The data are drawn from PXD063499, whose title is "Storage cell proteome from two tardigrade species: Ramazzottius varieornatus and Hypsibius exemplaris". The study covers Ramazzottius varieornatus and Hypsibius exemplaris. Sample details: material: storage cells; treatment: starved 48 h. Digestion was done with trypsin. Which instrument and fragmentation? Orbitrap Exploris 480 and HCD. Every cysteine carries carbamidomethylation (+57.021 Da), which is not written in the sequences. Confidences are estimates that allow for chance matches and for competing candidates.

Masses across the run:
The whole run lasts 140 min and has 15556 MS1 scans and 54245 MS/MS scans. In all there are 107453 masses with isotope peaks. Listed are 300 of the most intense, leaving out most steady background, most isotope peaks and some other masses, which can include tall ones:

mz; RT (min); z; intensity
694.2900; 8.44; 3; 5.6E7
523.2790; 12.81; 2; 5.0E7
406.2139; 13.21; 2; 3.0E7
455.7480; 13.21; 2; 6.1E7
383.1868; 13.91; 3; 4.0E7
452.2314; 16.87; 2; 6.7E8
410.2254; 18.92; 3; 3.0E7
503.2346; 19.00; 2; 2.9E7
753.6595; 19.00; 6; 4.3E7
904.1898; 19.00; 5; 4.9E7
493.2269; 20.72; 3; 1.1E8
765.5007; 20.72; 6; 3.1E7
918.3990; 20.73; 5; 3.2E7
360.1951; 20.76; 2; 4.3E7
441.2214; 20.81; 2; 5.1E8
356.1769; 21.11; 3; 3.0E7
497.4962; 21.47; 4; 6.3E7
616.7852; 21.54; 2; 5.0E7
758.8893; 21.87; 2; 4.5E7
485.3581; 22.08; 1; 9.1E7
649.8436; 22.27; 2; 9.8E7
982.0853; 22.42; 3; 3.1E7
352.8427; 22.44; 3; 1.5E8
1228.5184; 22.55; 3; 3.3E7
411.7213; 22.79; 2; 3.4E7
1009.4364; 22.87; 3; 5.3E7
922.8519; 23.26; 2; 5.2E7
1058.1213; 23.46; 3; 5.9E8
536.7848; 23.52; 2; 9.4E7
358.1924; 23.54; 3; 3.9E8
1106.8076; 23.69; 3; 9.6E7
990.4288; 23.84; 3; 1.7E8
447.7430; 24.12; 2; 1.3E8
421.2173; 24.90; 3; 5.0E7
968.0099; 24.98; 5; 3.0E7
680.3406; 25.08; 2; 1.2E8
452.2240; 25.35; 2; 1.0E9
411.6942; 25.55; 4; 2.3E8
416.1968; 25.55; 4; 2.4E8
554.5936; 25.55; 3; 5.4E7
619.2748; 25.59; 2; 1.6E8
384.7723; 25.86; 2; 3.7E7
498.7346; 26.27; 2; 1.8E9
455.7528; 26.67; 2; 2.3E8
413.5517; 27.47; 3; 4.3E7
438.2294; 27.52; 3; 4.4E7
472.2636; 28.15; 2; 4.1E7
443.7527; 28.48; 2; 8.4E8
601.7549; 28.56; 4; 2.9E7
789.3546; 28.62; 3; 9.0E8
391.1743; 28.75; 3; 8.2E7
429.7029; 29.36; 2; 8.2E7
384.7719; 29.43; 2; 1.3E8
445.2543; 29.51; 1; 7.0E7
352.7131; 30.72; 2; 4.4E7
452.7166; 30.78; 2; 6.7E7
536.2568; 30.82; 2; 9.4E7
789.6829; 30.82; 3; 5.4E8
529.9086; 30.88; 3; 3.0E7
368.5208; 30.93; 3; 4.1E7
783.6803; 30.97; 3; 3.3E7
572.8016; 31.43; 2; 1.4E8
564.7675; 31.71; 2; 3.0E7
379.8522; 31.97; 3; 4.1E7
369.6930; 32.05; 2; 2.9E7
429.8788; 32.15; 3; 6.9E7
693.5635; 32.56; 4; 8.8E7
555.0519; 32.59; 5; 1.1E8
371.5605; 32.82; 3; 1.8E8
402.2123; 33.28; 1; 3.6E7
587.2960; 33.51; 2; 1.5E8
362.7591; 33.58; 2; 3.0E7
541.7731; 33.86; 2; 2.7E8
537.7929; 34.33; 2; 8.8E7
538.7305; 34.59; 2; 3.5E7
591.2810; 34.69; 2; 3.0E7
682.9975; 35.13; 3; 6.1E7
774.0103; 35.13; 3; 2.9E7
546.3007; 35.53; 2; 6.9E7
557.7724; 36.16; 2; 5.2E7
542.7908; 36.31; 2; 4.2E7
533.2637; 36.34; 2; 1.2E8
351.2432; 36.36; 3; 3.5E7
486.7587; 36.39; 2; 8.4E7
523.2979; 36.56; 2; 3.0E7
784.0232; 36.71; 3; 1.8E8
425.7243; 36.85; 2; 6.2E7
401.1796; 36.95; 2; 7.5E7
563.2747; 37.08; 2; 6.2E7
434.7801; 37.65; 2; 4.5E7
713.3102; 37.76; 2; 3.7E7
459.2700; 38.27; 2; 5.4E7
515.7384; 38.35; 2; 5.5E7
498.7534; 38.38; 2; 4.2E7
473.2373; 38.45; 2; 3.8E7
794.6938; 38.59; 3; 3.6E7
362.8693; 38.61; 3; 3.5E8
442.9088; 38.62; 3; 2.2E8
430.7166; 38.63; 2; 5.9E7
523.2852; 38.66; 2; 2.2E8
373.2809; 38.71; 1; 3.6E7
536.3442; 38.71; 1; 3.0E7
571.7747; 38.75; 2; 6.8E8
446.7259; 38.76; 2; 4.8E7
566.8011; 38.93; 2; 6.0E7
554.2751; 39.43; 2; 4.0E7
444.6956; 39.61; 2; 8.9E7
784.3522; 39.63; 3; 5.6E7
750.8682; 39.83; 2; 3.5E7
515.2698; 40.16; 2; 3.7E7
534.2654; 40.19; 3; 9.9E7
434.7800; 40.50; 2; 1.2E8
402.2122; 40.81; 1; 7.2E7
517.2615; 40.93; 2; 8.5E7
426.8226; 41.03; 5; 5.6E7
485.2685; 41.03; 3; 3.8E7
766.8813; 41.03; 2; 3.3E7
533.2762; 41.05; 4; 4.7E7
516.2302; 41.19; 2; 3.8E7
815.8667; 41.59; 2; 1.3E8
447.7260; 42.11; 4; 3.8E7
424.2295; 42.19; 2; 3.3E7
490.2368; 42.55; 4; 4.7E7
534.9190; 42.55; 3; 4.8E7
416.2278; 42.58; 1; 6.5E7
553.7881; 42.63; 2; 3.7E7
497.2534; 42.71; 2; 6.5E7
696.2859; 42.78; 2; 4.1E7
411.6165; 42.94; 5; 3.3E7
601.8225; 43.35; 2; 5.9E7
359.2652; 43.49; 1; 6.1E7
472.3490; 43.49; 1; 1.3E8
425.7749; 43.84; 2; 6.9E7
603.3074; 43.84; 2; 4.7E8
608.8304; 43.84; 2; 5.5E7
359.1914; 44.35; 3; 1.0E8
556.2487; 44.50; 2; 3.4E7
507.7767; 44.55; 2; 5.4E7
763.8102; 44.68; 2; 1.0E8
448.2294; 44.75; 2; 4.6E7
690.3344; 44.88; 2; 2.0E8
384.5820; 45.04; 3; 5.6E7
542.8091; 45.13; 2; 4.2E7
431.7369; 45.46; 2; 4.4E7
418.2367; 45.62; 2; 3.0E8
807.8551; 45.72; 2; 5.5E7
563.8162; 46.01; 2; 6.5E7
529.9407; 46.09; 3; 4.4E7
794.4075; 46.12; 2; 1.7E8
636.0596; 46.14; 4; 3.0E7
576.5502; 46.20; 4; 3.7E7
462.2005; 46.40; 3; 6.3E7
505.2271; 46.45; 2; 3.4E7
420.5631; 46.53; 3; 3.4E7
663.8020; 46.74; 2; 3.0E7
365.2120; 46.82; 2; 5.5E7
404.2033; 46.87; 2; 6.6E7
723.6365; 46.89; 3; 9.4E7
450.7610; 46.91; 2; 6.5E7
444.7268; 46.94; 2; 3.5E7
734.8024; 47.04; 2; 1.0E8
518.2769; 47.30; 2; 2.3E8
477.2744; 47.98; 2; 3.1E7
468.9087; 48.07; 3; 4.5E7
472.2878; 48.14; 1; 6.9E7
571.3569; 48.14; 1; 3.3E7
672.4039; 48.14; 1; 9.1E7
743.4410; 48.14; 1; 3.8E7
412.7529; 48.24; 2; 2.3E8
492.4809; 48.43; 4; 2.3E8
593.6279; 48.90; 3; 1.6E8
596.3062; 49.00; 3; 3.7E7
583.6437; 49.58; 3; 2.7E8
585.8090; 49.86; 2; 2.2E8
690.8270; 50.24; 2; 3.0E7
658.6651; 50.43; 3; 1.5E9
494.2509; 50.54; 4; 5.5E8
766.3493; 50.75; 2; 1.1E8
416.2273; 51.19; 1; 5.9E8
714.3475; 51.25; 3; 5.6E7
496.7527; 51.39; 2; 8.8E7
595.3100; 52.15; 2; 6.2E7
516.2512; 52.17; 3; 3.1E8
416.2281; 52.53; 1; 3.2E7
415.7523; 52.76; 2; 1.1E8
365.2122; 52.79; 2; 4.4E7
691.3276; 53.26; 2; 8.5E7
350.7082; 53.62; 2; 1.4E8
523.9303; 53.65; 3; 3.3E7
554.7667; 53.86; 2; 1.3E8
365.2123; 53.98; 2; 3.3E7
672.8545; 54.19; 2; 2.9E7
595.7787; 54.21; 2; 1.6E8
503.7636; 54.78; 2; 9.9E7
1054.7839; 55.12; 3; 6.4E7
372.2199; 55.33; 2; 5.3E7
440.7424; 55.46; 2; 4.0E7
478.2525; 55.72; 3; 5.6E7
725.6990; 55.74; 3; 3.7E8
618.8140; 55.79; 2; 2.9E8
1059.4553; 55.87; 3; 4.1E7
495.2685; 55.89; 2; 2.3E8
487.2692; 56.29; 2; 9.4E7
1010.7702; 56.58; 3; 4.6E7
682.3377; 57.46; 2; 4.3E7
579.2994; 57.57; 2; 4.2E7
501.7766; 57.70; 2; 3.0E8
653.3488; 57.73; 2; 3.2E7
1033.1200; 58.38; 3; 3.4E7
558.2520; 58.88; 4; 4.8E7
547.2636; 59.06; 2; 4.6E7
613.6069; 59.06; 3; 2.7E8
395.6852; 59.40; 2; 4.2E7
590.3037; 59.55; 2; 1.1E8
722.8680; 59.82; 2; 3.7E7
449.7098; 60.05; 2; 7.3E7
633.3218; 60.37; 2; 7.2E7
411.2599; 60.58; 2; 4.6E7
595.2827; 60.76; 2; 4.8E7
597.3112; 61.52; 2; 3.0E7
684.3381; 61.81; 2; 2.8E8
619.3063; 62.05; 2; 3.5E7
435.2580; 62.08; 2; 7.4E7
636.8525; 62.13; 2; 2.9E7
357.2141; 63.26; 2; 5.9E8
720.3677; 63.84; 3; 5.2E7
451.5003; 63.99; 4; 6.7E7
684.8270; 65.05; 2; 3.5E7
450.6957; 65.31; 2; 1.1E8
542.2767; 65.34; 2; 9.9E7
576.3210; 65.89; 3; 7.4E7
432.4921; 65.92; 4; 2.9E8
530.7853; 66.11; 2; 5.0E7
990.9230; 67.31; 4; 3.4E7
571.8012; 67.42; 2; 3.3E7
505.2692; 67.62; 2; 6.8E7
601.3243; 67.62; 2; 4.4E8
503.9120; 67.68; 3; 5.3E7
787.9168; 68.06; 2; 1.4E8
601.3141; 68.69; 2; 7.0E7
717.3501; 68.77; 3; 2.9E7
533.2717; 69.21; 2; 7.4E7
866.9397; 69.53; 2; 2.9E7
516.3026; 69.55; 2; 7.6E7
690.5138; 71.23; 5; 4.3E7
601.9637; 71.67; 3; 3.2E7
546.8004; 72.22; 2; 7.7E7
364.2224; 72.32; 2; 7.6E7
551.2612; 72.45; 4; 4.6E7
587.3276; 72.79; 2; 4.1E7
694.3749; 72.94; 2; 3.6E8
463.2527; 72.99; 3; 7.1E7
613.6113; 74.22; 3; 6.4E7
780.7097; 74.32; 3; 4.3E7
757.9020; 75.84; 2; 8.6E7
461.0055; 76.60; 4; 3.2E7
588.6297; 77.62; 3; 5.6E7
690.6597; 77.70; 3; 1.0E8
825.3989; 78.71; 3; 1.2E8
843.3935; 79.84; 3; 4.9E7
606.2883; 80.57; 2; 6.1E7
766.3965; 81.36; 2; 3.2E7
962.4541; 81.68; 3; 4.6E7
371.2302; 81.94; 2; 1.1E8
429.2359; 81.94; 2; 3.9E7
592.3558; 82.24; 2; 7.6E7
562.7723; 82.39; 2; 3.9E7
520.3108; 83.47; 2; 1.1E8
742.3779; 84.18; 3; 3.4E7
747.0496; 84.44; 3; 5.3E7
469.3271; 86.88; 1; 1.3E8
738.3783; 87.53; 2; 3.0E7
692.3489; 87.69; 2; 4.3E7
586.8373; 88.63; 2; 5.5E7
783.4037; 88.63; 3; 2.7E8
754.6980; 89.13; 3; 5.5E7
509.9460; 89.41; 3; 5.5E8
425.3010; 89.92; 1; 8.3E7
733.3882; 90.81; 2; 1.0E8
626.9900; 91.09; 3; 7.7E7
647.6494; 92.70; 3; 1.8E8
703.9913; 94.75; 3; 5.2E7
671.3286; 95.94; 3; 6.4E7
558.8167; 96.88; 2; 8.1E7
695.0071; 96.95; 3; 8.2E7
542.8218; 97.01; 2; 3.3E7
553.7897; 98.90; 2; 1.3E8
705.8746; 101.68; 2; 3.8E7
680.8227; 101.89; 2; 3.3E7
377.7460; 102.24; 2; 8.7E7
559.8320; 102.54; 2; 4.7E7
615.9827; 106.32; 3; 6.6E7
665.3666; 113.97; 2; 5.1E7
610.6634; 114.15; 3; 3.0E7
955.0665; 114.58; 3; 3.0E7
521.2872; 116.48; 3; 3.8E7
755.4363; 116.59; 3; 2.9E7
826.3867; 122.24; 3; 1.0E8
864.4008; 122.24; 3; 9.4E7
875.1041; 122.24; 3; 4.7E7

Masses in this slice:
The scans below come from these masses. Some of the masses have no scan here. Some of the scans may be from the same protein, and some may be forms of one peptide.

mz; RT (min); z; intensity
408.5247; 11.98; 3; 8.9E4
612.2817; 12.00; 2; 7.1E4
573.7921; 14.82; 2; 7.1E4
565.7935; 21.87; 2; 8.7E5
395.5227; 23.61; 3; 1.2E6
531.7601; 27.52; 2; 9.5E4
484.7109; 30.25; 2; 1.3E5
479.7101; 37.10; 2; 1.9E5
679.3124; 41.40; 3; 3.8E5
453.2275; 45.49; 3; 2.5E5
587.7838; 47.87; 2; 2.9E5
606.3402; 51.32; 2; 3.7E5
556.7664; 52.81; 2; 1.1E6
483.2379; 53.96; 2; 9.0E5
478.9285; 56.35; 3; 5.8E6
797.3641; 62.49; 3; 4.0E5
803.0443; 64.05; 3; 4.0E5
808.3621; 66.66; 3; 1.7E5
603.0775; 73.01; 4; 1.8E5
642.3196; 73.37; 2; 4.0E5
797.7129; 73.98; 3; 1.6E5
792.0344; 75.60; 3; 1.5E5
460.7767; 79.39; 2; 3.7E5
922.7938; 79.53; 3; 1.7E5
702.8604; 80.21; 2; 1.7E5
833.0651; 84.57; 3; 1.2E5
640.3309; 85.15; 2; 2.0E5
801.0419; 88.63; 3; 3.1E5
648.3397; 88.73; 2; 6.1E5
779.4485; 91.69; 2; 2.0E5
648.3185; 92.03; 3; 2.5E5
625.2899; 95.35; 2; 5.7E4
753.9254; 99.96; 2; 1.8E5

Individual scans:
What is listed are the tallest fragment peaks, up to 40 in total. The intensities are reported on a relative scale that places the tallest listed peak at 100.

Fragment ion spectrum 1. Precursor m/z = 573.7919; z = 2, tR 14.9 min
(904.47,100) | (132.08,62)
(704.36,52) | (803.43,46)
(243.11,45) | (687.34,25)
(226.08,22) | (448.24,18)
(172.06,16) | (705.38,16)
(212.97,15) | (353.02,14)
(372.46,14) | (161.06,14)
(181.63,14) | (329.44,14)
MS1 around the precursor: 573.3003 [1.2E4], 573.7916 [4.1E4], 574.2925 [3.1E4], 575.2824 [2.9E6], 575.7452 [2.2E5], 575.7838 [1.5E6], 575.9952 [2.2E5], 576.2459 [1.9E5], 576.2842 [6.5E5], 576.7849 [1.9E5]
Best hit: NQTVQQETAK
How sure: high, 90%
Protein: Adenylate kinase active site lid domain-containing protein (RvY_14860-1, A0A1D1VXQ2)
Fragment annotation:
mz,ion
226.08,b2-NH3
243.11,b2
448.24,y4
687.34,y6-NH3
704.36,y6
803.43,y7
904.47,y8

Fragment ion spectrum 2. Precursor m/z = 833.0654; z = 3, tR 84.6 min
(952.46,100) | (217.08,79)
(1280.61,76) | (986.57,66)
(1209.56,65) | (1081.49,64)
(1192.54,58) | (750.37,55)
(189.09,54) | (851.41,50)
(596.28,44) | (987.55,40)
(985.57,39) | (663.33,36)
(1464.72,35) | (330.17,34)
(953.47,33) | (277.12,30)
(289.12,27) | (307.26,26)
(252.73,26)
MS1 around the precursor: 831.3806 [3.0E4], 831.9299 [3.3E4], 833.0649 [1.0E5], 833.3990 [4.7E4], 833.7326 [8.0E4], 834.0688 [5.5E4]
Best hit: SELESAETSVALAQETTSNSSIDK
How sure: high, 90%
Protein: Aldehyde dehydrogenase domain-containing protein (RvY_10468-1, A0A1D1VLV3)
Fragment annotation:
mz,ion
189.09,a2
217.08,b2
330.17,b3
596.28,y11-H2O++
663.33,y6
750.37,y7
851.41,y8
952.46,y9
1192.54,y11-NH3
1209.56,y11
1280.61,y12
1464.72,y14

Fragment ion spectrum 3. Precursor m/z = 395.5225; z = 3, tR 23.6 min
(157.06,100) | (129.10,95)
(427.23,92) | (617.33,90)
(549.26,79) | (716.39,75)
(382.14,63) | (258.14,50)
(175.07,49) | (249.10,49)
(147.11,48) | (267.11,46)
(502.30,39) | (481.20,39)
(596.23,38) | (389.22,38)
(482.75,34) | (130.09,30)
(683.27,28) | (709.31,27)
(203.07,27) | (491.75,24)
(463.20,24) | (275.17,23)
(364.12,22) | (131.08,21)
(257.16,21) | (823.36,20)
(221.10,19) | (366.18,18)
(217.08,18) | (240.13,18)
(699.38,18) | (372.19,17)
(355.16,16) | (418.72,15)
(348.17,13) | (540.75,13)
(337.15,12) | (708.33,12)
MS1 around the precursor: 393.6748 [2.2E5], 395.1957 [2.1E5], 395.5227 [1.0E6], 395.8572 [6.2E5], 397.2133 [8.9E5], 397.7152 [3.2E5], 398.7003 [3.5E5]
Best hit: SDEHVDLNQK
How sure: very high, 99%
Protein: Alpha-2-macroglobulin receptor-associated protein (RvY_08827-1, A0A1D1VBV2)
Fragment annotation:
mz,ion
129.10,y1-H2O
130.09,y1-NH3
147.11,y1
175.07,a2
203.07,b2
249.10,internal-EH-H2O
257.16,y2-H2O
258.14,y2-NH3
267.11,internal-EH
275.17,y2
348.17,internal-EHV-H2O
364.12,internal-DEH-H2O
366.18,internal-EHV
372.19,y3-NH3
382.14,internal-DEH
389.22,y3
418.72,y7-NH3++
427.23,y7++
481.20,internal-DEHV
482.75,y8-H2O++
491.75,y8++
502.30,y4
540.75,y9-NH3++
549.26,y9++
617.33,y5
683.27,b6
699.38,y6-NH3
716.39,y6

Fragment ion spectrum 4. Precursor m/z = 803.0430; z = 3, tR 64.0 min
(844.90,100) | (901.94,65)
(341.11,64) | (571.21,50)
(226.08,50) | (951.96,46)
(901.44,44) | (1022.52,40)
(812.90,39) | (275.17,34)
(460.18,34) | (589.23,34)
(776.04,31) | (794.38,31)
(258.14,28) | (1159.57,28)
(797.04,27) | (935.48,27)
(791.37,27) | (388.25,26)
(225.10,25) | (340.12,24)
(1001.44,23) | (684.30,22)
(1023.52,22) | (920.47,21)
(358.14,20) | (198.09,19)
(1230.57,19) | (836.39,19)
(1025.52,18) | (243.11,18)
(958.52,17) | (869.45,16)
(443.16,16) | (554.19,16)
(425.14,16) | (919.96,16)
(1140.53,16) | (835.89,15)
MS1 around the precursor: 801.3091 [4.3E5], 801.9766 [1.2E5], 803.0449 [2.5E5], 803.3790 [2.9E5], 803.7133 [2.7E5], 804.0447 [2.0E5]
Best hit: QNDFTITNENAHSATIM[+15.9949]DIQK
How sure: very high, 99%
Protein: Eukaryotic translation initiation factor 3 subunit I (RvY_16941-1, A0A1D1W2T6)
Fragment annotation:
mz,ion
225.10,b2-H2O
226.08,b2-NH3
243.11,b2
258.14,y2-NH3
275.17,y2
340.12,b3-H2O
341.11,b3-NH3
358.14,b3
388.25,y3
589.23,b5-NH3
684.30,b12-H2O++
794.38,y14++
797.04,parent-H2O+++
812.90,y15-CH4SO++
835.89,y15-H2O++
836.39,y15-NH3++
844.90,y15++
901.44,y16++
901.94,y16++ iso1
919.96,y17-CH4SO++
920.47,y17-CH4SO++ iso1
935.48,y8
951.96,y17++
958.52,y9-CH4SO
1001.44,b18-H2O++
1022.52,y9
1025.52,y18++
1159.57,y10

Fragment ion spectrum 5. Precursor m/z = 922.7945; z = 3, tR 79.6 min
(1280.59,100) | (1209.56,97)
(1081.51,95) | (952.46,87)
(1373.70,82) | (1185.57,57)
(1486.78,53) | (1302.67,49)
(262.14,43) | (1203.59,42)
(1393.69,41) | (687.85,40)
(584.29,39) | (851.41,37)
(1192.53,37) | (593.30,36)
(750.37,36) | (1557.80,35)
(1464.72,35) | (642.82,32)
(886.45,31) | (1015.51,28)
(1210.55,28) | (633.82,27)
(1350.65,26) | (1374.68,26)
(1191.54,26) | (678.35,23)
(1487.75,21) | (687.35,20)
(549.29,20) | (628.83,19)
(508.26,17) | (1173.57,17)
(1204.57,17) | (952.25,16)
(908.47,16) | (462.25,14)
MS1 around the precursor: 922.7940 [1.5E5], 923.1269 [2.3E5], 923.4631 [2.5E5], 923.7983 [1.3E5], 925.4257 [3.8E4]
Against scan 2, the neutral mass is about 269.19 Da heavier. Recurring here: scan 2's y7, y8, y9, y11, y12 and y14.
Best hit: IRSELESAETSVALAQETTSNSSIDK
How sure: very high, 99%
Protein: Aldehyde dehydrogenase domain-containing protein (RvY_10468-1, A0A1D1VLV3)
Fragment annotation:
mz,ion
262.14,y2
462.25,y4
508.26,b9++
549.29,y5
593.30,b11-H2O++
642.82,b12-H2O++
678.35,b13-H2O++
687.35,b13++
750.37,y7
851.41,y8
886.45,b8
952.46,y9
1015.51,b9
1081.51,y10
1185.57,b11-H2O
1191.54,y11-H2O
1192.53,y11-NH3
1203.59,b11
1209.56,y11
1280.59,y12
1302.67,b12
1373.70,b13
1393.69,y13
1464.72,y14
1486.78,b14
1557.80,b15

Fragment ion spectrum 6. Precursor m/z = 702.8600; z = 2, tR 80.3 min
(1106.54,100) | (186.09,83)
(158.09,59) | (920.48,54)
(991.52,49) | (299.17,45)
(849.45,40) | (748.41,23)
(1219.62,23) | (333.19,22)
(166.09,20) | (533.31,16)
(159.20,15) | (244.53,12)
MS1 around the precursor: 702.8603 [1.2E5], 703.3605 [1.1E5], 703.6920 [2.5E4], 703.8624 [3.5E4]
Best hit: NAIDAATSGASIWK
How sure: very high, 99%
Protein: Aldehyde dehydrogenase domain-containing protein (RvY_10468-1, A0A1D1VLV3)
Fragment annotation:
mz,ion
158.09,a2
186.09,b2
299.17,b3
333.19,y2
533.31,y4
748.41,y7
849.45,y8
920.48,y9
991.52,y10
1106.54,y11
1219.62,y12

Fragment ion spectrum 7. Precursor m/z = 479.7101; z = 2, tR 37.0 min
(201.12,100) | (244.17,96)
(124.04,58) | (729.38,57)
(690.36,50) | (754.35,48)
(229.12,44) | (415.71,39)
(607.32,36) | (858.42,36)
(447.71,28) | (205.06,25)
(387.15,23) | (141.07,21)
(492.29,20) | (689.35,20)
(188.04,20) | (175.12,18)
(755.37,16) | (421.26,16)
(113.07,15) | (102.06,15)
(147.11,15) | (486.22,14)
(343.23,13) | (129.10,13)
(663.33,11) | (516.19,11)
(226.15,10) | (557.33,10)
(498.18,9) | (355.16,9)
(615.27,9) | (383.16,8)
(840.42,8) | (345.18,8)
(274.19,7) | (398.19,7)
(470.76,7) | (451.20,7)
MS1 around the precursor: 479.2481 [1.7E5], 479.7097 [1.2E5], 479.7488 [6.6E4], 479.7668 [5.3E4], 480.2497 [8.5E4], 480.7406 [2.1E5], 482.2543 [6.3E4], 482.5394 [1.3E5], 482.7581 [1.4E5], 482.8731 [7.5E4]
Best hit: GM[+15.9949]M[+15.9949]DAFVR
How sure: very high, 99%
Protein: ADP/ATP translocase (RvY_02602-1, A0A1D1UVF0)
Fragment annotation:
mz,ion
141.07,b2-CH4SO
175.12,y1
205.06,b2
274.19,y2
421.26,y3
447.71,parent-CH4SO++
451.20,y7++
492.29,y4
607.32,y5
690.36,y6-CH4SO
754.35,y6

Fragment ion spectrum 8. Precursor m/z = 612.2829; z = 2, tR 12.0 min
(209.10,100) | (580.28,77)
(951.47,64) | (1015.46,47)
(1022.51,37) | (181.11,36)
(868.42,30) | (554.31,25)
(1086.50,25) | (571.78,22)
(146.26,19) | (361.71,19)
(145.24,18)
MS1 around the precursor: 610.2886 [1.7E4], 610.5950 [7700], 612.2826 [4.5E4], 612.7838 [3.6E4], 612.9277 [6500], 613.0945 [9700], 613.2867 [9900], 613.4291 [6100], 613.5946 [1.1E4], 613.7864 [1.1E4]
Best hit: HAM[+15.9949]EANPNAPR
How sure: high, 90%
Protein: ADP/ATP translocase (RvY_02602-1, A0A1D1UVF0)
Fragment annotation:
mz,ion
181.11,a2
209.10,b2
554.31,y5
580.28,parent-CH4SO++
868.42,y8
951.47,y9-CH4SO
1015.46,y9
1022.51,y10-CH4SO
1086.50,y10

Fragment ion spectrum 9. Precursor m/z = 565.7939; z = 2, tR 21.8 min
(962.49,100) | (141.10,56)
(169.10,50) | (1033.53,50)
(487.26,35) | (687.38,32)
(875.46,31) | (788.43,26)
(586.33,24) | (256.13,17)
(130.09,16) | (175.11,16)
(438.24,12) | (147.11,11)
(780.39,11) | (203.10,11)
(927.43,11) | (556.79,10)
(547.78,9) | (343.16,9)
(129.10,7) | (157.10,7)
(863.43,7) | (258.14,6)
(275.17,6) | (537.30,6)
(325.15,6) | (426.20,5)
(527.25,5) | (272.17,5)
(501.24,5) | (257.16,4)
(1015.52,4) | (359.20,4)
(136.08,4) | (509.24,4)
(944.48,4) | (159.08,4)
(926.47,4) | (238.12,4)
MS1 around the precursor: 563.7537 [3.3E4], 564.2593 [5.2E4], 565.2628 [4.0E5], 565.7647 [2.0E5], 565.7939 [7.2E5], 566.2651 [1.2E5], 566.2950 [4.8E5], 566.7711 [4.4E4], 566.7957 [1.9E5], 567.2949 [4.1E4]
Best hit: PASSTTVGASPR
How sure: very high, 99%
Protein: Protein transport protein Sec61 subunit beta (RvY_05612-1, A0A1D1UVK7)
Fragment annotation:
mz,ion
129.10,internal-VG-CO
141.10,a2
157.10,internal-VG
159.08,internal-AS
169.10,b2
175.11,internal-TT-CO
203.10,internal-TT
238.12,b3-H2O
256.13,b3
258.14,internal-TVG
272.17,y2
325.15,b4-H2O
343.16,b4
359.20,y3
426.20,b5-H2O
438.24,y9++
487.26,y5
527.25,b6-H2O
556.79,parent-H2O++
586.33,y6
687.38,y7
788.43,y8
875.46,y9
944.48,y10-H2O
962.49,y10
1015.52,y11-H2O
1033.53,y11

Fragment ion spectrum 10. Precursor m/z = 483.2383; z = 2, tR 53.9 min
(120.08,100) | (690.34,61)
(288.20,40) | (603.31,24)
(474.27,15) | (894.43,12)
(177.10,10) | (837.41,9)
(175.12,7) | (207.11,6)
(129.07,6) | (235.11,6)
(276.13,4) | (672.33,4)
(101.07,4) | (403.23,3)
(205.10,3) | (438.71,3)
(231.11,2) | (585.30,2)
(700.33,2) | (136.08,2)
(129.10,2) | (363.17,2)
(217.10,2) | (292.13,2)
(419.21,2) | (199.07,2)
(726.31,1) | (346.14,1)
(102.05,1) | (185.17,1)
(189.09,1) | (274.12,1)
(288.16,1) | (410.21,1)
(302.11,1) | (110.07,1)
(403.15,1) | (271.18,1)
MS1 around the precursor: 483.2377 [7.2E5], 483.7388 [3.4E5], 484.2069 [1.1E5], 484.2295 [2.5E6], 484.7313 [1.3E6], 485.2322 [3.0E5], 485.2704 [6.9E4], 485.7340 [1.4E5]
Best hit: AGFSEADLR
How sure: very high, 99%
Protein: Alpha-2-macroglobulin receptor-associated protein (RvY_08827-1, A0A1D1VBV2)
Fragment annotation:
mz,ion
101.07,a2
102.05,imm(E)
120.08,imm(F)
129.07,b2
175.12,y1
177.10,internal-GF-CO
205.10,internal-GF
207.11,internal-FS-CO
235.11,internal-FS
271.18,y2-NH3
274.12,internal-GFS-H2O
276.13,b3
288.20,y2
292.13,internal-GFS
363.17,b4
403.23,y3
410.21,y7-H2O++
419.21,y7++
438.71,y8-H2O++
474.27,y4
585.30,y5-H2O
603.31,y5
672.33,y6-H2O
690.34,y6
837.41,y7
894.43,y8

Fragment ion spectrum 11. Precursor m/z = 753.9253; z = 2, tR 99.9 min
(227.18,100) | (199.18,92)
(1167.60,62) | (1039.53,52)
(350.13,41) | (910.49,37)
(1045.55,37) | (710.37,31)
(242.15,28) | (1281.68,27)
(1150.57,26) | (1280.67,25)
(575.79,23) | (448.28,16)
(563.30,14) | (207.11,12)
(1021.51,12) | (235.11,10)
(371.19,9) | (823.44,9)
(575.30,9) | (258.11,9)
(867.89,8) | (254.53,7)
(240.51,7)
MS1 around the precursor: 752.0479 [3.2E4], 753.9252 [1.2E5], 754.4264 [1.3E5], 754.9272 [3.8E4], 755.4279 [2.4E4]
Best hit: ILIQESIFDSTIK
How sure: very high, 99%
Protein: Aldehyde dehydrogenase domain-containing protein (RvY_10468-1, A0A1D1VLV3)
Fragment annotation:
mz,ion
199.18,a2
227.18,b2
242.15,internal-IQ
258.11,internal-QE
350.13,internal-FDS
371.19,internal-IQE
448.28,y4
563.30,y5
575.30,y10-H2O++
575.79,y10-NH3++
710.37,y6
823.44,y7
910.49,y8
1021.51,y9-H2O
1039.53,y9
1150.57,y10-NH3
1167.60,y10
1280.67,y11
1281.68,y11 iso1

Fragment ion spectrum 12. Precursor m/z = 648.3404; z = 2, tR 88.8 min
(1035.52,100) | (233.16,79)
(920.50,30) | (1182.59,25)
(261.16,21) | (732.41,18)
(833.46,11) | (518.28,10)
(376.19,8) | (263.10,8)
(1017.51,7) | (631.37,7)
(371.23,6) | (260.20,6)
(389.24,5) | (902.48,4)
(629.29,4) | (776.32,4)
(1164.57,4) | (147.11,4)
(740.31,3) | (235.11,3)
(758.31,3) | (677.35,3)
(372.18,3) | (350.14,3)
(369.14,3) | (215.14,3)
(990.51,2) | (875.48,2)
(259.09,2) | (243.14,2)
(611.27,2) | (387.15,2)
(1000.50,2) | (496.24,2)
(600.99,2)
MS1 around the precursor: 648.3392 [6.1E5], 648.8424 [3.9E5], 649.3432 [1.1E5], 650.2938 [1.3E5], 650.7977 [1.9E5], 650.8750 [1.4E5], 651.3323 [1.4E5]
Best hit: LFDSTTLEELK
How sure: very high, 99%
Protein: Eukaryotic translation initiation factor 3 subunit I (RvY_16941-1, A0A1D1W2T6)
Fragment annotation:
mz,ion
147.11,y1
215.14,internal-TL
233.16,a2
235.11,internal-FD-CO
243.14,internal-LE
259.09,internal-EE
260.20,y2
261.16,b2
263.10,internal-FD
350.14,internal-FDS
371.23,y3-H2O
372.18,internal-LEE
376.19,b3
389.24,y3
518.28,y4
631.37,y5
732.41,y6
833.46,y7
902.48,y8-H2O
920.50,y8
1017.51,y9-H2O
1035.52,y9
1164.57,y10-H2O
1182.59,y10

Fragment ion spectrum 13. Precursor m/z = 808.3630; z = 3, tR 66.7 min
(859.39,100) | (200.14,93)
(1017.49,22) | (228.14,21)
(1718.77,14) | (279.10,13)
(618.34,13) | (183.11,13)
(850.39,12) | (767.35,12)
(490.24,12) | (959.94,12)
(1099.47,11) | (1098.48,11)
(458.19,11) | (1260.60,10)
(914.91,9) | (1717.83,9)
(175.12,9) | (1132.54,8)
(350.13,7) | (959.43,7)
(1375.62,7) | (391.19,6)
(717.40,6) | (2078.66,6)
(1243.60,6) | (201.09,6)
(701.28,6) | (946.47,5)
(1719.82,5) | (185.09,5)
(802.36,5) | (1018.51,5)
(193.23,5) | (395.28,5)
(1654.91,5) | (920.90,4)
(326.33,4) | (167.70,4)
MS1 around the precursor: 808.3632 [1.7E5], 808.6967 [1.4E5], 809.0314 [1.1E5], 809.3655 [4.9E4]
Best hit: NIYDAEPSGTDQDANDVKWER
How sure: very high, 99%
Protein: Alpha-2-macroglobulin receptor-associated protein (RvY_08827-1, A0A1D1VBV2)
Fragment annotation:
mz,ion
175.12,y1
185.09,internal-PS
200.14,a2
201.09,internal-AE
228.14,b2
279.10,internal-YD
350.13,internal-YDA
391.19,b3
458.19,internal-PSGTD
490.24,y3
618.34,y4
717.40,y5
767.35,y13++
802.36,parent-H2O+++
850.39,y15-H2O++
859.39,y15++
914.91,y16-H2O++
946.47,y7
959.43,y17++
959.94,y17++ iso1
1098.48,y19++
1132.54,y9
1260.60,y10
1375.62,y11

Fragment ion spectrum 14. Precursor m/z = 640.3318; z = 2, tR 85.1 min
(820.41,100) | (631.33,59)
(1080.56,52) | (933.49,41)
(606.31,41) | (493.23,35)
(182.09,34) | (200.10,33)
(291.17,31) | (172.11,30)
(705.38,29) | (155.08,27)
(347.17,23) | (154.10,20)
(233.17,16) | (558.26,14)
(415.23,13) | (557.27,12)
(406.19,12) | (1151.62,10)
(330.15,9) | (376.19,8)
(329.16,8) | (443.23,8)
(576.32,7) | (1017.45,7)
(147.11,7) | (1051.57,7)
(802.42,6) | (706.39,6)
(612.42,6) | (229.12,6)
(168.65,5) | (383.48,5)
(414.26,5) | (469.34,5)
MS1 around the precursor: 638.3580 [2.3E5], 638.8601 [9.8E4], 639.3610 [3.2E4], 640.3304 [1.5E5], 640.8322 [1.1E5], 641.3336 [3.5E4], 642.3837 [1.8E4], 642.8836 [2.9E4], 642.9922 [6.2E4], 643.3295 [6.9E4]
Best hit: QAFIDVLSDGSK
How sure: very high, 99%
Protein: Aldehyde dehydrogenase domain-containing protein (RvY_10468-1, A0A1D1VLV3)
Fragment annotation:
mz,ion
147.11,y1
172.11,a2
182.09,b2-H2O
200.10,b2
229.12,internal-ID
291.17,y3
329.16,b3-H2O
330.15,b3-NH3
347.17,b3
376.19,internal-FID
406.19,y4
443.23,b4-NH3
493.23,y5
557.27,b5-H2O
558.26,b5-NH3
606.31,y6
631.33,parent-H2O++
705.38,y7
820.41,y8
933.49,y9
1080.56,y10

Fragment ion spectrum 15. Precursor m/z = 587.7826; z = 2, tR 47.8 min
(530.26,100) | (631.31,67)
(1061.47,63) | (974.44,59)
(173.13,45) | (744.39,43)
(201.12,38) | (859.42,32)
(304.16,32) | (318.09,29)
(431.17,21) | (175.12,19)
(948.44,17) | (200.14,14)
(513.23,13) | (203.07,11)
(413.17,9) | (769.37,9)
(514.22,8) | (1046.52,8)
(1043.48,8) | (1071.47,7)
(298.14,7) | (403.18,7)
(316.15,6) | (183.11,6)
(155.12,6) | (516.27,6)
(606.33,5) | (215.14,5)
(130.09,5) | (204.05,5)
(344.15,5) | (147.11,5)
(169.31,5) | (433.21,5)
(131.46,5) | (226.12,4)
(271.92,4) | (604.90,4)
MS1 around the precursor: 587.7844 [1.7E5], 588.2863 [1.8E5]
Best hit: LSDDLTPEER
How sure: very high, 99%
Protein: Alpha-2-macroglobulin receptor-associated protein (RvY_08827-1, A0A1D1VBV2)
Fragment annotation:
mz,ion
173.13,a2
175.12,y1
183.11,b2-H2O
201.12,b2
203.07,internal-SD
215.14,internal-LT
298.14,b3-H2O
304.16,y2
316.15,b3
318.09,internal-SDD
344.15,internal-DDL
403.18,a4
413.17,b4-H2O
431.17,b4
433.21,y3
513.23,y4-NH3
530.26,y4
631.31,y5
744.39,y6
859.42,y7
974.44,y8
1061.47,y9

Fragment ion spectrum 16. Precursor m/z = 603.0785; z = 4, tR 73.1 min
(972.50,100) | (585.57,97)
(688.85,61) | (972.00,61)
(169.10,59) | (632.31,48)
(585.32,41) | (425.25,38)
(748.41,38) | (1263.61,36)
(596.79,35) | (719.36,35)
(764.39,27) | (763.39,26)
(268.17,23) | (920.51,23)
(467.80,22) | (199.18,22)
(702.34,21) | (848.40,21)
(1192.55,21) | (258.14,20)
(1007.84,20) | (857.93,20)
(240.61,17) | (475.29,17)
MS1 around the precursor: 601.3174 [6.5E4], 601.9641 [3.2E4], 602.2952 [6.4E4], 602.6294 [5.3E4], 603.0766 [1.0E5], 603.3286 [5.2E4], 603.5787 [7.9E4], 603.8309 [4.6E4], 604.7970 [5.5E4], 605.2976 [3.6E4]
Best hit: APAVKPLQDILATDKEDESLQK
How sure: high, 90%
Protein: Rho GDP-dissociation inhibitor 3 (RvY_14124-1, A0A1D1VYQ7)
Fragment annotation:
mz,ion
169.10,b2
258.14,y2-NH3
268.17,internal-PAV
475.29,y4
585.32,y21++++
585.57,y21++++ iso1
596.79,y10++
632.31,y11++
688.85,y12++
702.34,y6-NH3
719.36,y6
848.40,y7
857.93,y15-H2O++
920.51,b9
972.00,y17++
972.50,y17++ iso1
1192.55,y10
1263.61,y11

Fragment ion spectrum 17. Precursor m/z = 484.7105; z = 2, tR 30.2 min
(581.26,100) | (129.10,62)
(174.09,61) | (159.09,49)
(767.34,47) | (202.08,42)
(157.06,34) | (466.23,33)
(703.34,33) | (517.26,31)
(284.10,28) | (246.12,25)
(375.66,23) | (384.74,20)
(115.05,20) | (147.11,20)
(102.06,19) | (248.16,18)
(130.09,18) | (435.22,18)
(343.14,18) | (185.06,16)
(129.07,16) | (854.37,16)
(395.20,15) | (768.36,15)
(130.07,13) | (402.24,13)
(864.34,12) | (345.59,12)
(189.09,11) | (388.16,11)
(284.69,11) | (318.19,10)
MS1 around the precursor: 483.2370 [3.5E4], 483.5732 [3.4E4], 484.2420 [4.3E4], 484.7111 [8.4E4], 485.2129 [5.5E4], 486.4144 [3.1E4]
Best hit: NSWDAM[+15.9949]TK
How sure: very high, 99%
Protein: ADP/ATP translocase (RvY_02602-1, A0A1D1UVF0)
Fragment annotation:
mz,ion
129.10,y1-H2O
130.09,y1-NH3
147.11,y1
159.09,imm(W)
174.09,a2
185.06,b2-NH3
202.08,b2
248.16,y2
375.66,y6-NH3++
388.16,b3
395.20,y3
402.24,y4-CH4SO
466.23,y4
517.26,y5-CH4SO
581.26,y5
703.34,y6-CH4SO
767.34,y6
854.37,y7

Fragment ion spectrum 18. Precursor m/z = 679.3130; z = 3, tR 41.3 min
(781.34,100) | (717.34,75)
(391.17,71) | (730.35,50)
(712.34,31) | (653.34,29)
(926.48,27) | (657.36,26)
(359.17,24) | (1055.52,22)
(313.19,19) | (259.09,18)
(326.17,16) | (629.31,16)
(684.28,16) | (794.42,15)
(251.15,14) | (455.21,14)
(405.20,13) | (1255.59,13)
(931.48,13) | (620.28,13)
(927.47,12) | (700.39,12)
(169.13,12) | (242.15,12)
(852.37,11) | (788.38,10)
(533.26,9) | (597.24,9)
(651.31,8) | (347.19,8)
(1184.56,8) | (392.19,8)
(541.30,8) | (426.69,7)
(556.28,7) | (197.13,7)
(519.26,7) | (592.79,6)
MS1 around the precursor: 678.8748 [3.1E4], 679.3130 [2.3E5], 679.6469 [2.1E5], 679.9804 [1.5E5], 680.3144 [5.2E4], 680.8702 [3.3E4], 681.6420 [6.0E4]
Best hit: IHSYQTPVEEAPSGM[+15.9949]M[+15.9949]AR
How sure: very high, 99%
Protein: Rho GDP-dissociation inhibitor 3 (RvY_14124-1, A0A1D1VYQ7)
Fragment annotation:
mz,ion
169.13,internal-PV-CO
197.13,internal-PV
251.15,b2
259.09,internal-EE
326.17,internal-PVE
359.17,y7-CH4SO++
391.17,y7++
405.20,b7-H2O++
426.69,y8++
455.21,internal-PVEE
519.26,b9-H2O++
592.79,b10++
597.24,y5
620.28,y6-CH4SO
629.31,b5
684.28,y6
712.34,b6-H2O
717.34,y7-CH4SO
730.35,b6
781.34,y7
788.38,y8-CH4SO
852.37,y8
926.48,b8
1055.52,b9
1184.56,b10
1255.59,b11

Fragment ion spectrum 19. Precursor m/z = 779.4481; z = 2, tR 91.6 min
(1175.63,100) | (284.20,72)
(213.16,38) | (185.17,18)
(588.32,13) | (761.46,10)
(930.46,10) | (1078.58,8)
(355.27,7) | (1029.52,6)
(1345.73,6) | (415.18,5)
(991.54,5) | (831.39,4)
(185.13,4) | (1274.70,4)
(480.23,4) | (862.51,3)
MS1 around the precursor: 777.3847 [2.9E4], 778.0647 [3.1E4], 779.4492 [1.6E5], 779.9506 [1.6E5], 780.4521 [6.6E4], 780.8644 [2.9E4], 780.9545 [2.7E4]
Best hit: VLAVPSETPFTAVVK
How sure: very high, 99%
Protein: Ubiquitin-fold modifier 1 (RvY_13891-1, A0A1D1VPF5)
Fragment annotation:
mz,ion
185.17,a2
213.16,b2
284.20,b3
415.18,internal-PSET
588.32,y11++
761.46,y7
862.51,y8
991.54,y9
1078.58,y10
1175.63,y11
1274.70,y12
1345.73,y13

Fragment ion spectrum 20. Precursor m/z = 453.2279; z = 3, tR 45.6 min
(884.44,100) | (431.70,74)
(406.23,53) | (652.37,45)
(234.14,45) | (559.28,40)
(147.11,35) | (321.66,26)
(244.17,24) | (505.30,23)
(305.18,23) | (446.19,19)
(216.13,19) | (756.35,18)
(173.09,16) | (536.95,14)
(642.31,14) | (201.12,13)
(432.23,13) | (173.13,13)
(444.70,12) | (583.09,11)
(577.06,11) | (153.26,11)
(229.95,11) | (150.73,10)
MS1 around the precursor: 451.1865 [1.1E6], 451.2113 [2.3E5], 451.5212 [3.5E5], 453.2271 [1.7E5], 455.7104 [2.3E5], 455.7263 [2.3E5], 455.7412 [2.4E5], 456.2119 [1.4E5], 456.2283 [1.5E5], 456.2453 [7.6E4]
Best hit: SKDDIM[+15.9949]FVTASK
How sure: very high, 99%
Protein: Eukaryotic translation initiation factor 3 subunit I (RvY_16941-1, A0A1D1W2T6)
Fragment annotation:
mz,ion
147.11,y1
173.09,internal-TA
173.13,internal-VT-CO
201.12,internal-VT
216.13,b2
234.14,y2
305.18,y3
406.23,y4
446.19,b4
505.30,y5
559.28,b5
642.31,b6-CH4SO
652.37,y6

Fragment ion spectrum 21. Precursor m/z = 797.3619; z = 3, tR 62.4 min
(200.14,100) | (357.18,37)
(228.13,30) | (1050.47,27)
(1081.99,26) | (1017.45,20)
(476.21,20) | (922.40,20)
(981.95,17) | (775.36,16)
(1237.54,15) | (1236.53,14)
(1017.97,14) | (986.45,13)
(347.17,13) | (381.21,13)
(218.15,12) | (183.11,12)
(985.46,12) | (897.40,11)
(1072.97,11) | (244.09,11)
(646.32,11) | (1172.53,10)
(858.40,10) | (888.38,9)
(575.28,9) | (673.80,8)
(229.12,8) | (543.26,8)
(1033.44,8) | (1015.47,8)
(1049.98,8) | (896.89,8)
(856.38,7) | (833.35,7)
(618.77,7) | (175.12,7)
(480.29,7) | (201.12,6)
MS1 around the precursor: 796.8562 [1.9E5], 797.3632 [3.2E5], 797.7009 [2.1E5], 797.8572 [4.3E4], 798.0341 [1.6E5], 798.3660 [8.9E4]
Best hit: NIEAGIQDM[+15.9949]DSGKYEQDVYAK
How sure: high, 90%
Protein: Alpha-2-macroglobulin receptor-associated protein (RvY_08827-1, A0A1D1VBV2)
Fragment annotation:
mz,ion
200.14,a2
201.12,y2-NH3
218.15,y2
228.13,b2
244.09,internal-QD
357.18,b3
381.21,y3
480.29,y4
888.38,y15-NH3++
896.89,y15++
897.40,y15++ iso1
981.95,y17++
985.46,y18-CH4SO++
1015.47,y8
1017.45,y18++
1049.98,y19-CH4SO++
1072.97,y19-H2O++
1081.99,y19++

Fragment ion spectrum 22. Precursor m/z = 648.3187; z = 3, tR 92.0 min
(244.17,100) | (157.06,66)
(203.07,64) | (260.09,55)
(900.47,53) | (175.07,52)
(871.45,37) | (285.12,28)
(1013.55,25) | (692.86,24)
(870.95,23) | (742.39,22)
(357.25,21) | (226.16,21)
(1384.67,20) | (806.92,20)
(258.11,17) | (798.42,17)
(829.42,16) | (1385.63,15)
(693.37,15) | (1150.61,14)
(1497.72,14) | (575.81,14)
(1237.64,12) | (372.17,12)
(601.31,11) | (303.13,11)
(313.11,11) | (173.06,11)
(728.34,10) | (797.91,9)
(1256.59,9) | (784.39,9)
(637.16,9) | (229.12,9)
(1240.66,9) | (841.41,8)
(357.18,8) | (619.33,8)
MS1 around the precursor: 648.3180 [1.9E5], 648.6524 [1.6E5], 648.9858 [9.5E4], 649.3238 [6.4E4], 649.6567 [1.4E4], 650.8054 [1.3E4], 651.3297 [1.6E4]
Best hit: SDGAEVFSHIALDEDLPK
How sure: very high, 99%
Protein: Aldehyde dehydrogenase domain-containing protein (RvY_10468-1, A0A1D1VLV3)
Fragment annotation:
mz,ion
173.06,internal-DG
175.07,a2
203.07,b2
226.16,y2-H2O
229.12,internal-EV
244.17,y2
258.11,internal-GAE
260.09,b3
313.11,b4-H2O
357.18,internal-GAEV
357.25,y3
372.17,internal-FSH
575.81,y10++
601.31,y5
619.33,y11++
692.86,y12++
742.39,y13++
797.91,y14-H2O++
806.92,y14++
829.42,y7
870.95,y16++
871.45,y16++ iso1
900.47,y8
1013.55,y9
1150.61,y10
1237.64,y11

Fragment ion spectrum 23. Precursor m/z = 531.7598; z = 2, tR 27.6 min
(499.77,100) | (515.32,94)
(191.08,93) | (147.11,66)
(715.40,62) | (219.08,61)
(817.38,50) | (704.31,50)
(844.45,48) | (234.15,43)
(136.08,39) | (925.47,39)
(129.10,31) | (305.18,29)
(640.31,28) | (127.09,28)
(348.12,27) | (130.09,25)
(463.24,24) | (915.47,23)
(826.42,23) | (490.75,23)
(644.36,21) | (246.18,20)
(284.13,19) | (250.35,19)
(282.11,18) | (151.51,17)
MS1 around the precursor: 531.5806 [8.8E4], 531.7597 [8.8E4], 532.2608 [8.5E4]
Best hit: M[+15.9949]AEAEPLASK
How sure: very high, 99%
Protein: Enoyl reductase (ER) domain-containing protein (RvY_13569-1, A0A1D1VWU7)
Fragment annotation:
mz,ion
129.10,y1-H2O
130.09,y1-NH3
147.11,y1
191.08,a2
219.08,b2
234.15,y2
305.18,y3
348.12,b3
515.32,y5
644.36,y6
715.40,y7
826.42,y8-H2O
844.45,y8
915.47,y9

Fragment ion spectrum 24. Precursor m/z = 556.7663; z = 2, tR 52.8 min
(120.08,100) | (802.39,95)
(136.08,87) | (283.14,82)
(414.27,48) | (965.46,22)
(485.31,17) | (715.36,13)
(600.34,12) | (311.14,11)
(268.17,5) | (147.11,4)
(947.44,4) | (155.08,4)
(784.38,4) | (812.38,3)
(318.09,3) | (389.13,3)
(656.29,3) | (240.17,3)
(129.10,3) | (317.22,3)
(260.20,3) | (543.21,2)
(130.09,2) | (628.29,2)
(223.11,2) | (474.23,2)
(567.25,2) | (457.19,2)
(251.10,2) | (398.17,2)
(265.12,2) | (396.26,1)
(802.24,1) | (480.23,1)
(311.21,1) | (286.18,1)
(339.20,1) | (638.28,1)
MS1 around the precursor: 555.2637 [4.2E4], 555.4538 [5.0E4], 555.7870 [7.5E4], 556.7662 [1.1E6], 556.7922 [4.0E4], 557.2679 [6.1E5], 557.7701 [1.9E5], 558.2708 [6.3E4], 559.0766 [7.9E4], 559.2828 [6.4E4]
Best hit: FYSDDAPGIK
How sure: very high, 99%
Protein: Protein transport protein Sec61 subunit beta (RvY_05612-1, A0A1D1UVK7)
Fragment annotation:
mz,ion
120.08,imm(F)
129.10,y1-H2O
130.09,y1-NH3
136.08,imm(Y)
147.11,y1
155.08,internal-PG
223.11,internal-YS-CO
251.10,internal-YS
260.20,y2
268.17,internal-PGI
283.14,a2
311.14,b2
317.22,y3
318.09,internal-SDD
339.20,internal-APGI
389.13,internal-SDDA
396.26,y4-H2O
398.17,b3
414.27,y4
474.23,y9-H2O++
485.31,y5
600.34,y6
715.36,y7
784.38,y8-H2O
802.39,y8
947.44,y9-H2O
965.46,y9

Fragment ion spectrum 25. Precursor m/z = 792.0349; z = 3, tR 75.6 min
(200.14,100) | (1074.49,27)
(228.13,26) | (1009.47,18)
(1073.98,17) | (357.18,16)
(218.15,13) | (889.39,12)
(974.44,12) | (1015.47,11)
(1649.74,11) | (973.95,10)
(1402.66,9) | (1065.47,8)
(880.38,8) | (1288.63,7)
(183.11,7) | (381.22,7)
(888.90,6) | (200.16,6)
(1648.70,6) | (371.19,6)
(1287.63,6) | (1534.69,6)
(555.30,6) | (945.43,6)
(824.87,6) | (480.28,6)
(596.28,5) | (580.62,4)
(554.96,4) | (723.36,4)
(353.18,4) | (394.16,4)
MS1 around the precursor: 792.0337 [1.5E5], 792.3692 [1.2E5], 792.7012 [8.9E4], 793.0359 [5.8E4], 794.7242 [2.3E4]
Relative to scan 21, this peptide measures about 15.98 Da lighter. Recurring here: that scan's b2, b3, y2, y3, y4 and y8. Moved by the same mass, divided by the ion's charge: that scan's y15++ to 888.90, y17++ to 973.95, y18++ to 1009.47, y19++ to 1073.98.
Best hit: NIEAGIQDMDSGKYEQDVYAK
How sure: very high, 99%
Protein: Alpha-2-macroglobulin receptor-associated protein (RvY_08827-1, A0A1D1VBV2)
Fragment annotation:
mz,ion
200.14,a2
218.15,y2
228.13,b2
353.18,y6-H2O++
357.18,b3
371.19,internal-IEAG
381.22,y3
480.28,y4
723.36,y6
824.87,y14++
880.38,y15-NH3++
888.90,y15++
945.43,y16++
973.95,y17++
1009.47,y18++
1015.47,y8
1065.47,y19-NH3++
1073.98,y19++
1074.49,y19++ iso1
1287.63,y11
1288.63,y11 iso1
1402.66,y12
1648.70,y14

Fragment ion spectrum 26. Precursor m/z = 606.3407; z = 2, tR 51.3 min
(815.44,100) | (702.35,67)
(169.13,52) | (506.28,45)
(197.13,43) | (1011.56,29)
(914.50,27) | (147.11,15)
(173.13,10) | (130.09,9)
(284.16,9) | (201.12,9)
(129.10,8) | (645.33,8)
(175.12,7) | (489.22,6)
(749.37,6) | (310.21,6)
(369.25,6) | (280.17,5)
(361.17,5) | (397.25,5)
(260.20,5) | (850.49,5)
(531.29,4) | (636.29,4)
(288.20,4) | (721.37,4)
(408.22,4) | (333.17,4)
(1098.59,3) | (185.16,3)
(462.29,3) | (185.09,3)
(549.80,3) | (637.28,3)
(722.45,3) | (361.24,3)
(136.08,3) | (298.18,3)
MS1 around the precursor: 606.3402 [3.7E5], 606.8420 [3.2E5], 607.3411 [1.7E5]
Best hit: ISPVIGNEQVR
How sure: very high, 99%
Protein: Aldehyde dehydrogenase domain-containing protein (RvY_10468-1, A0A1D1VLV3)
Fragment annotation:
mz,ion
169.13,internal-PV-CO
173.13,a2
175.12,y1
185.09,internal-SP
197.13,internal-PV
201.12,b2
280.17,b3-H2O
284.16,internal-SPV
298.18,b3
310.21,internal-PVI
369.25,a4
397.25,b4
408.22,y7++
506.28,y9++
531.29,y4
549.80,y10++
645.33,y5
702.35,y6
815.44,y7
914.50,y8
1011.56,y9
1098.59,y10

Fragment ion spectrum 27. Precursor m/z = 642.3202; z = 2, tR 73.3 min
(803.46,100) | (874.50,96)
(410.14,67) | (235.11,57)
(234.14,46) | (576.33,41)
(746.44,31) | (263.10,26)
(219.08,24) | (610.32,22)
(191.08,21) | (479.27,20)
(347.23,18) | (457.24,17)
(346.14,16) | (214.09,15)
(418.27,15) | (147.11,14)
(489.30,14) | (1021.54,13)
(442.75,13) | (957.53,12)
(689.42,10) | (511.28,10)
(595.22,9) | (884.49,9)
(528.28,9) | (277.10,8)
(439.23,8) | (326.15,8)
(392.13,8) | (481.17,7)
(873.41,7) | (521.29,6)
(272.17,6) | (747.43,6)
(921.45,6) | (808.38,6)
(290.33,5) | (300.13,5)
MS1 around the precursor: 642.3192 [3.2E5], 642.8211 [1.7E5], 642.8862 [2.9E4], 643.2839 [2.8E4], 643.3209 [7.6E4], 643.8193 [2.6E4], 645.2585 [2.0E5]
Best hit: DFM[+15.9949]AGGISAAISK
How sure: very high, 99%
Protein: ADP/ATP translocase (RvY_02602-1, A0A1D1UVF0)
Fragment annotation:
mz,ion
147.11,y1
191.08,internal-M[+15.9949]A-CO
219.08,internal-M[+15.9949]A
234.14,y2
235.11,a2
263.10,b2
346.14,b3-CH4SO
347.23,y3
392.13,b3-H2O
410.14,b3
418.27,y4
479.27,y11-CH4SO++
481.17,b4
489.30,y5
511.28,y11++
576.33,y6
595.22,b6
610.32,parent-CH4SO++
689.42,y7
746.44,y8
803.46,y9
873.41,b10-CH4SO
874.50,y10
957.53,y11-CH4SO
1021.54,y11

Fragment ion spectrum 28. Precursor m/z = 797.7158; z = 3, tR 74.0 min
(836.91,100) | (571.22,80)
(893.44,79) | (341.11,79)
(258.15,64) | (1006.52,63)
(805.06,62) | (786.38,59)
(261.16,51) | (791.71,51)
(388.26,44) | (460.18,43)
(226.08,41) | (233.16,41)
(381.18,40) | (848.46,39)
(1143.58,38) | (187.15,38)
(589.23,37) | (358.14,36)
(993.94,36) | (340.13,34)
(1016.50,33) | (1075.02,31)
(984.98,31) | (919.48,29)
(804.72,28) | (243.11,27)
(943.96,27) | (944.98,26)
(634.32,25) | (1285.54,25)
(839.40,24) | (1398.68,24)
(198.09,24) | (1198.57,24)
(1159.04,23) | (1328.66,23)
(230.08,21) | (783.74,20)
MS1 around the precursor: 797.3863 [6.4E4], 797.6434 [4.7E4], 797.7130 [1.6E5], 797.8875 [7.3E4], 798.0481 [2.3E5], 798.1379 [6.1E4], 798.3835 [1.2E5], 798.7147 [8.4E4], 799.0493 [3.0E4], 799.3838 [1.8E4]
Compared with scan 4, the neutral mass is about 15.98 Da lighter. Shared peaks include that scan's b2, b3 and y3. Shifted by that mass, divided by the ion's charge: scan 4's y9 to 1006.52, y10 to 1143.58, y14++ to 786.38, y15++ to 836.91, y16++ to 893.44.
Best hit: QNDFTITNENAHSATIMDIQK
How sure: very high, 99%
Protein: Eukaryotic translation initiation factor 3 subunit I (RvY_16941-1, A0A1D1W2T6)
Fragment annotation:
mz,ion
226.08,b2-NH3
230.08,internal-ND
243.11,b2
258.15,y2-NH3
340.13,b3-H2O
341.11,b3-NH3
358.14,b3
388.26,y3
589.23,b5-NH3
634.32,y5
786.38,y14++
791.71,parent-H2O+++
836.91,y15++
848.46,y7
893.44,y16++
919.48,y8
943.96,y17++
993.94,b18-NH3++
1006.52,y9
1075.02,y19++
1143.58,y10
1328.66,y12

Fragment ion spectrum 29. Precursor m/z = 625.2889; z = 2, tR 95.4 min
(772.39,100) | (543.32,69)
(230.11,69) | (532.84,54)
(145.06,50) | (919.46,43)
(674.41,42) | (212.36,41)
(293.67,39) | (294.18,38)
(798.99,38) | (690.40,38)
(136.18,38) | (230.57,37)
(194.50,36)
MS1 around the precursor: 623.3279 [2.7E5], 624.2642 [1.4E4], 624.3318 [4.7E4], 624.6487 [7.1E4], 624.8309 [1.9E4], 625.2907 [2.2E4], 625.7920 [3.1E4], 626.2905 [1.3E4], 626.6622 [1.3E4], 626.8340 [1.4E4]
Best hit: SGADFSLDYFK
How sure: moderate, 80%
Protein: Enoyl reductase (ER) domain-containing protein (RvY_13569-1, A0A1D1VWU7), if the peptide is right
Fragment annotation:
mz,ion
145.06,b2
294.18,y2
772.39,y6
919.46,y7

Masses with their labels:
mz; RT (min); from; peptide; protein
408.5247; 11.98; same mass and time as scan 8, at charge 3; HAM[+15.9949]EANPNAPR; ADP/ATP translocase (A0A1D1UVF0)
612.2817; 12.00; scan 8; HAM[+15.9949]EANPNAPR; ADP/ATP translocase (A0A1D1UVF0)
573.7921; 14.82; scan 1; NQTVQQETAK; Adenylate kinase active site lid domain-containing protein (A0A1D1VXQ2)
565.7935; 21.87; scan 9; PASSTTVGASPR; Protein transport protein Sec61 subunit beta (A0A1D1UVK7)
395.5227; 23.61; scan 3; SDEHVDLNQK; Alpha-2-macroglobulin receptor-associated protein (A0A1D1VBV2)
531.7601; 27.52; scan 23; M[+15.9949]AEAEPLASK; Enoyl reductase (ER) domain-containing protein (A0A1D1VWU7)
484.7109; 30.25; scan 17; NSWDAM[+15.9949]TK; ADP/ATP translocase (A0A1D1UVF0)
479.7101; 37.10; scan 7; GM[+15.9949]M[+15.9949]DAFVR; ADP/ATP translocase (A0A1D1UVF0)
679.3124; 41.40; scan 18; IHSYQTPVEEAPSGM[+15.9949]M[+15.9949]AR; Rho GDP-dissociation inhibitor 3 (A0A1D1VYQ7)
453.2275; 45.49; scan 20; SKDDIM[+15.9949]FVTASK; Eukaryotic translation initiation factor 3 subunit I (A0A1D1W2T6)
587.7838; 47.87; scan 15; LSDDLTPEER; Alpha-2-macroglobulin receptor-associated protein (A0A1D1VBV2)
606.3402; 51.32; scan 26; ISPVIGNEQVR; Aldehyde dehydrogenase domain-containing protein (A0A1D1VLV3)
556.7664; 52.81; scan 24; FYSDDAPGIK; Protein transport protein Sec61 subunit beta (A0A1D1UVK7)
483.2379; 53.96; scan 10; AGFSEADLR; Alpha-2-macroglobulin receptor-associated protein (A0A1D1VBV2)
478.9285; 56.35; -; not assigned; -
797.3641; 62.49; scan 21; NIEAGIQDM[+15.9949]DSGKYEQDVYAK; Alpha-2-macroglobulin receptor-associated protein (A0A1D1VBV2)
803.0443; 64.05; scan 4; QNDFTITNENAHSATIM[+15.9949]DIQK; Eukaryotic translation initiation factor 3 subunit I (A0A1D1W2T6)
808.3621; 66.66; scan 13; NIYDAEPSGTDQDANDVKWER; Alpha-2-macroglobulin receptor-associated protein (A0A1D1VBV2)
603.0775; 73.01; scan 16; APAVKPLQDILATDKEDESLQK; Rho GDP-dissociation inhibitor 3 (A0A1D1VYQ7)
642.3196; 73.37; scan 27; DFM[+15.9949]AGGISAAISK; ADP/ATP translocase (A0A1D1UVF0)
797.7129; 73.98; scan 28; QNDFTITNENAHSATIMDIQK; Eukaryotic translation initiation factor 3 subunit I (A0A1D1W2T6)
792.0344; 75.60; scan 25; NIEAGIQDMDSGKYEQDVYAK; Alpha-2-macroglobulin receptor-associated protein (A0A1D1VBV2)
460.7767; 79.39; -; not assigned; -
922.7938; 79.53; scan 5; IRSELESAETSVALAQETTSNSSIDK; Aldehyde dehydrogenase domain-containing protein (A0A1D1VLV3)
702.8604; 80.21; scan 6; NAIDAATSGASIWK; Aldehyde dehydrogenase domain-containing protein (A0A1D1VLV3)
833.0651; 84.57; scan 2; SELESAETSVALAQETTSNSSIDK; Aldehyde dehydrogenase domain-containing protein (A0A1D1VLV3)
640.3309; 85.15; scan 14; QAFIDVLSDGSK; Aldehyde dehydrogenase domain-containing protein (A0A1D1VLV3)
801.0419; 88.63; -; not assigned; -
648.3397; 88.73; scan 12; LFDSTTLEELK; Eukaryotic translation initiation factor 3 subunit I (A0A1D1W2T6)
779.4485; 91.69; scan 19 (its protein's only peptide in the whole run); VLAVPSETPFTAVVK; Ubiquitin-fold modifier 1 (A0A1D1VPF5) (rests on one peptide)
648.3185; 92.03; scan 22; SDGAEVFSHIALDEDLPK; Aldehyde dehydrogenase domain-containing protein (A0A1D1VLV3)
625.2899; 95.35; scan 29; SGADFSLDYFK (uncertain); Enoyl reductase (ER) domain-containing protein (A0A1D1VWU7), if the peptide is right
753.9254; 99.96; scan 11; ILIQESIFDSTIK; Aldehyde dehydrogenase domain-containing protein (A0A1D1VLV3)

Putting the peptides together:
- Scans 2, 5, 6, 11, 14, 22 and 26: 7 peptides of Aldehyde dehydrogenase domain-containing protein (RvY_10468-1, A0A1D1VLV3). These scans cover residues 39-49, 304-316, 358-375, 482-507, 552-565 and 588-599 of its 789 residues.
- Scans 3, 10, 13, 15, 21 and 25: 5 peptides of Alpha-2-macroglobulin receptor-associated protein (RvY_08827-1, A0A1D1VBV2). These scans cover residues 170-178, 196-226, 315-335 and 340-349 of its 375 residues.
- Scans 4, 12, 20 and 28: 3 peptides of Eukaryotic translation initiation factor 3 subunit I (RvY_16941-1, A0A1D1W2T6). These scans cover residues 188-220 and 226-236 of its 337 residues.
- Scans 7, 8, 17 and 27: 4 peptides of ADP/ATP translocase (RvY_02602-1, A0A1D1UVF0). These scans cover residues 13-25, 55-62, 252-259 and 295-305 of its 309 residues.
- Scans 9 and 24: 2 peptides of Protein transport protein Sec61 subunit beta (RvY_05612-1, A0A1D1UVK7). These scans cover residues 5-16 and 60-69 of its 98 residues.
- Scans 16 and 18: 2 peptides of Rho GDP-dissociation inhibitor 3 (RvY_14124-1, A0A1D1VYQ7). These scans cover residues 24-45 and 153-170 of its 201 residues.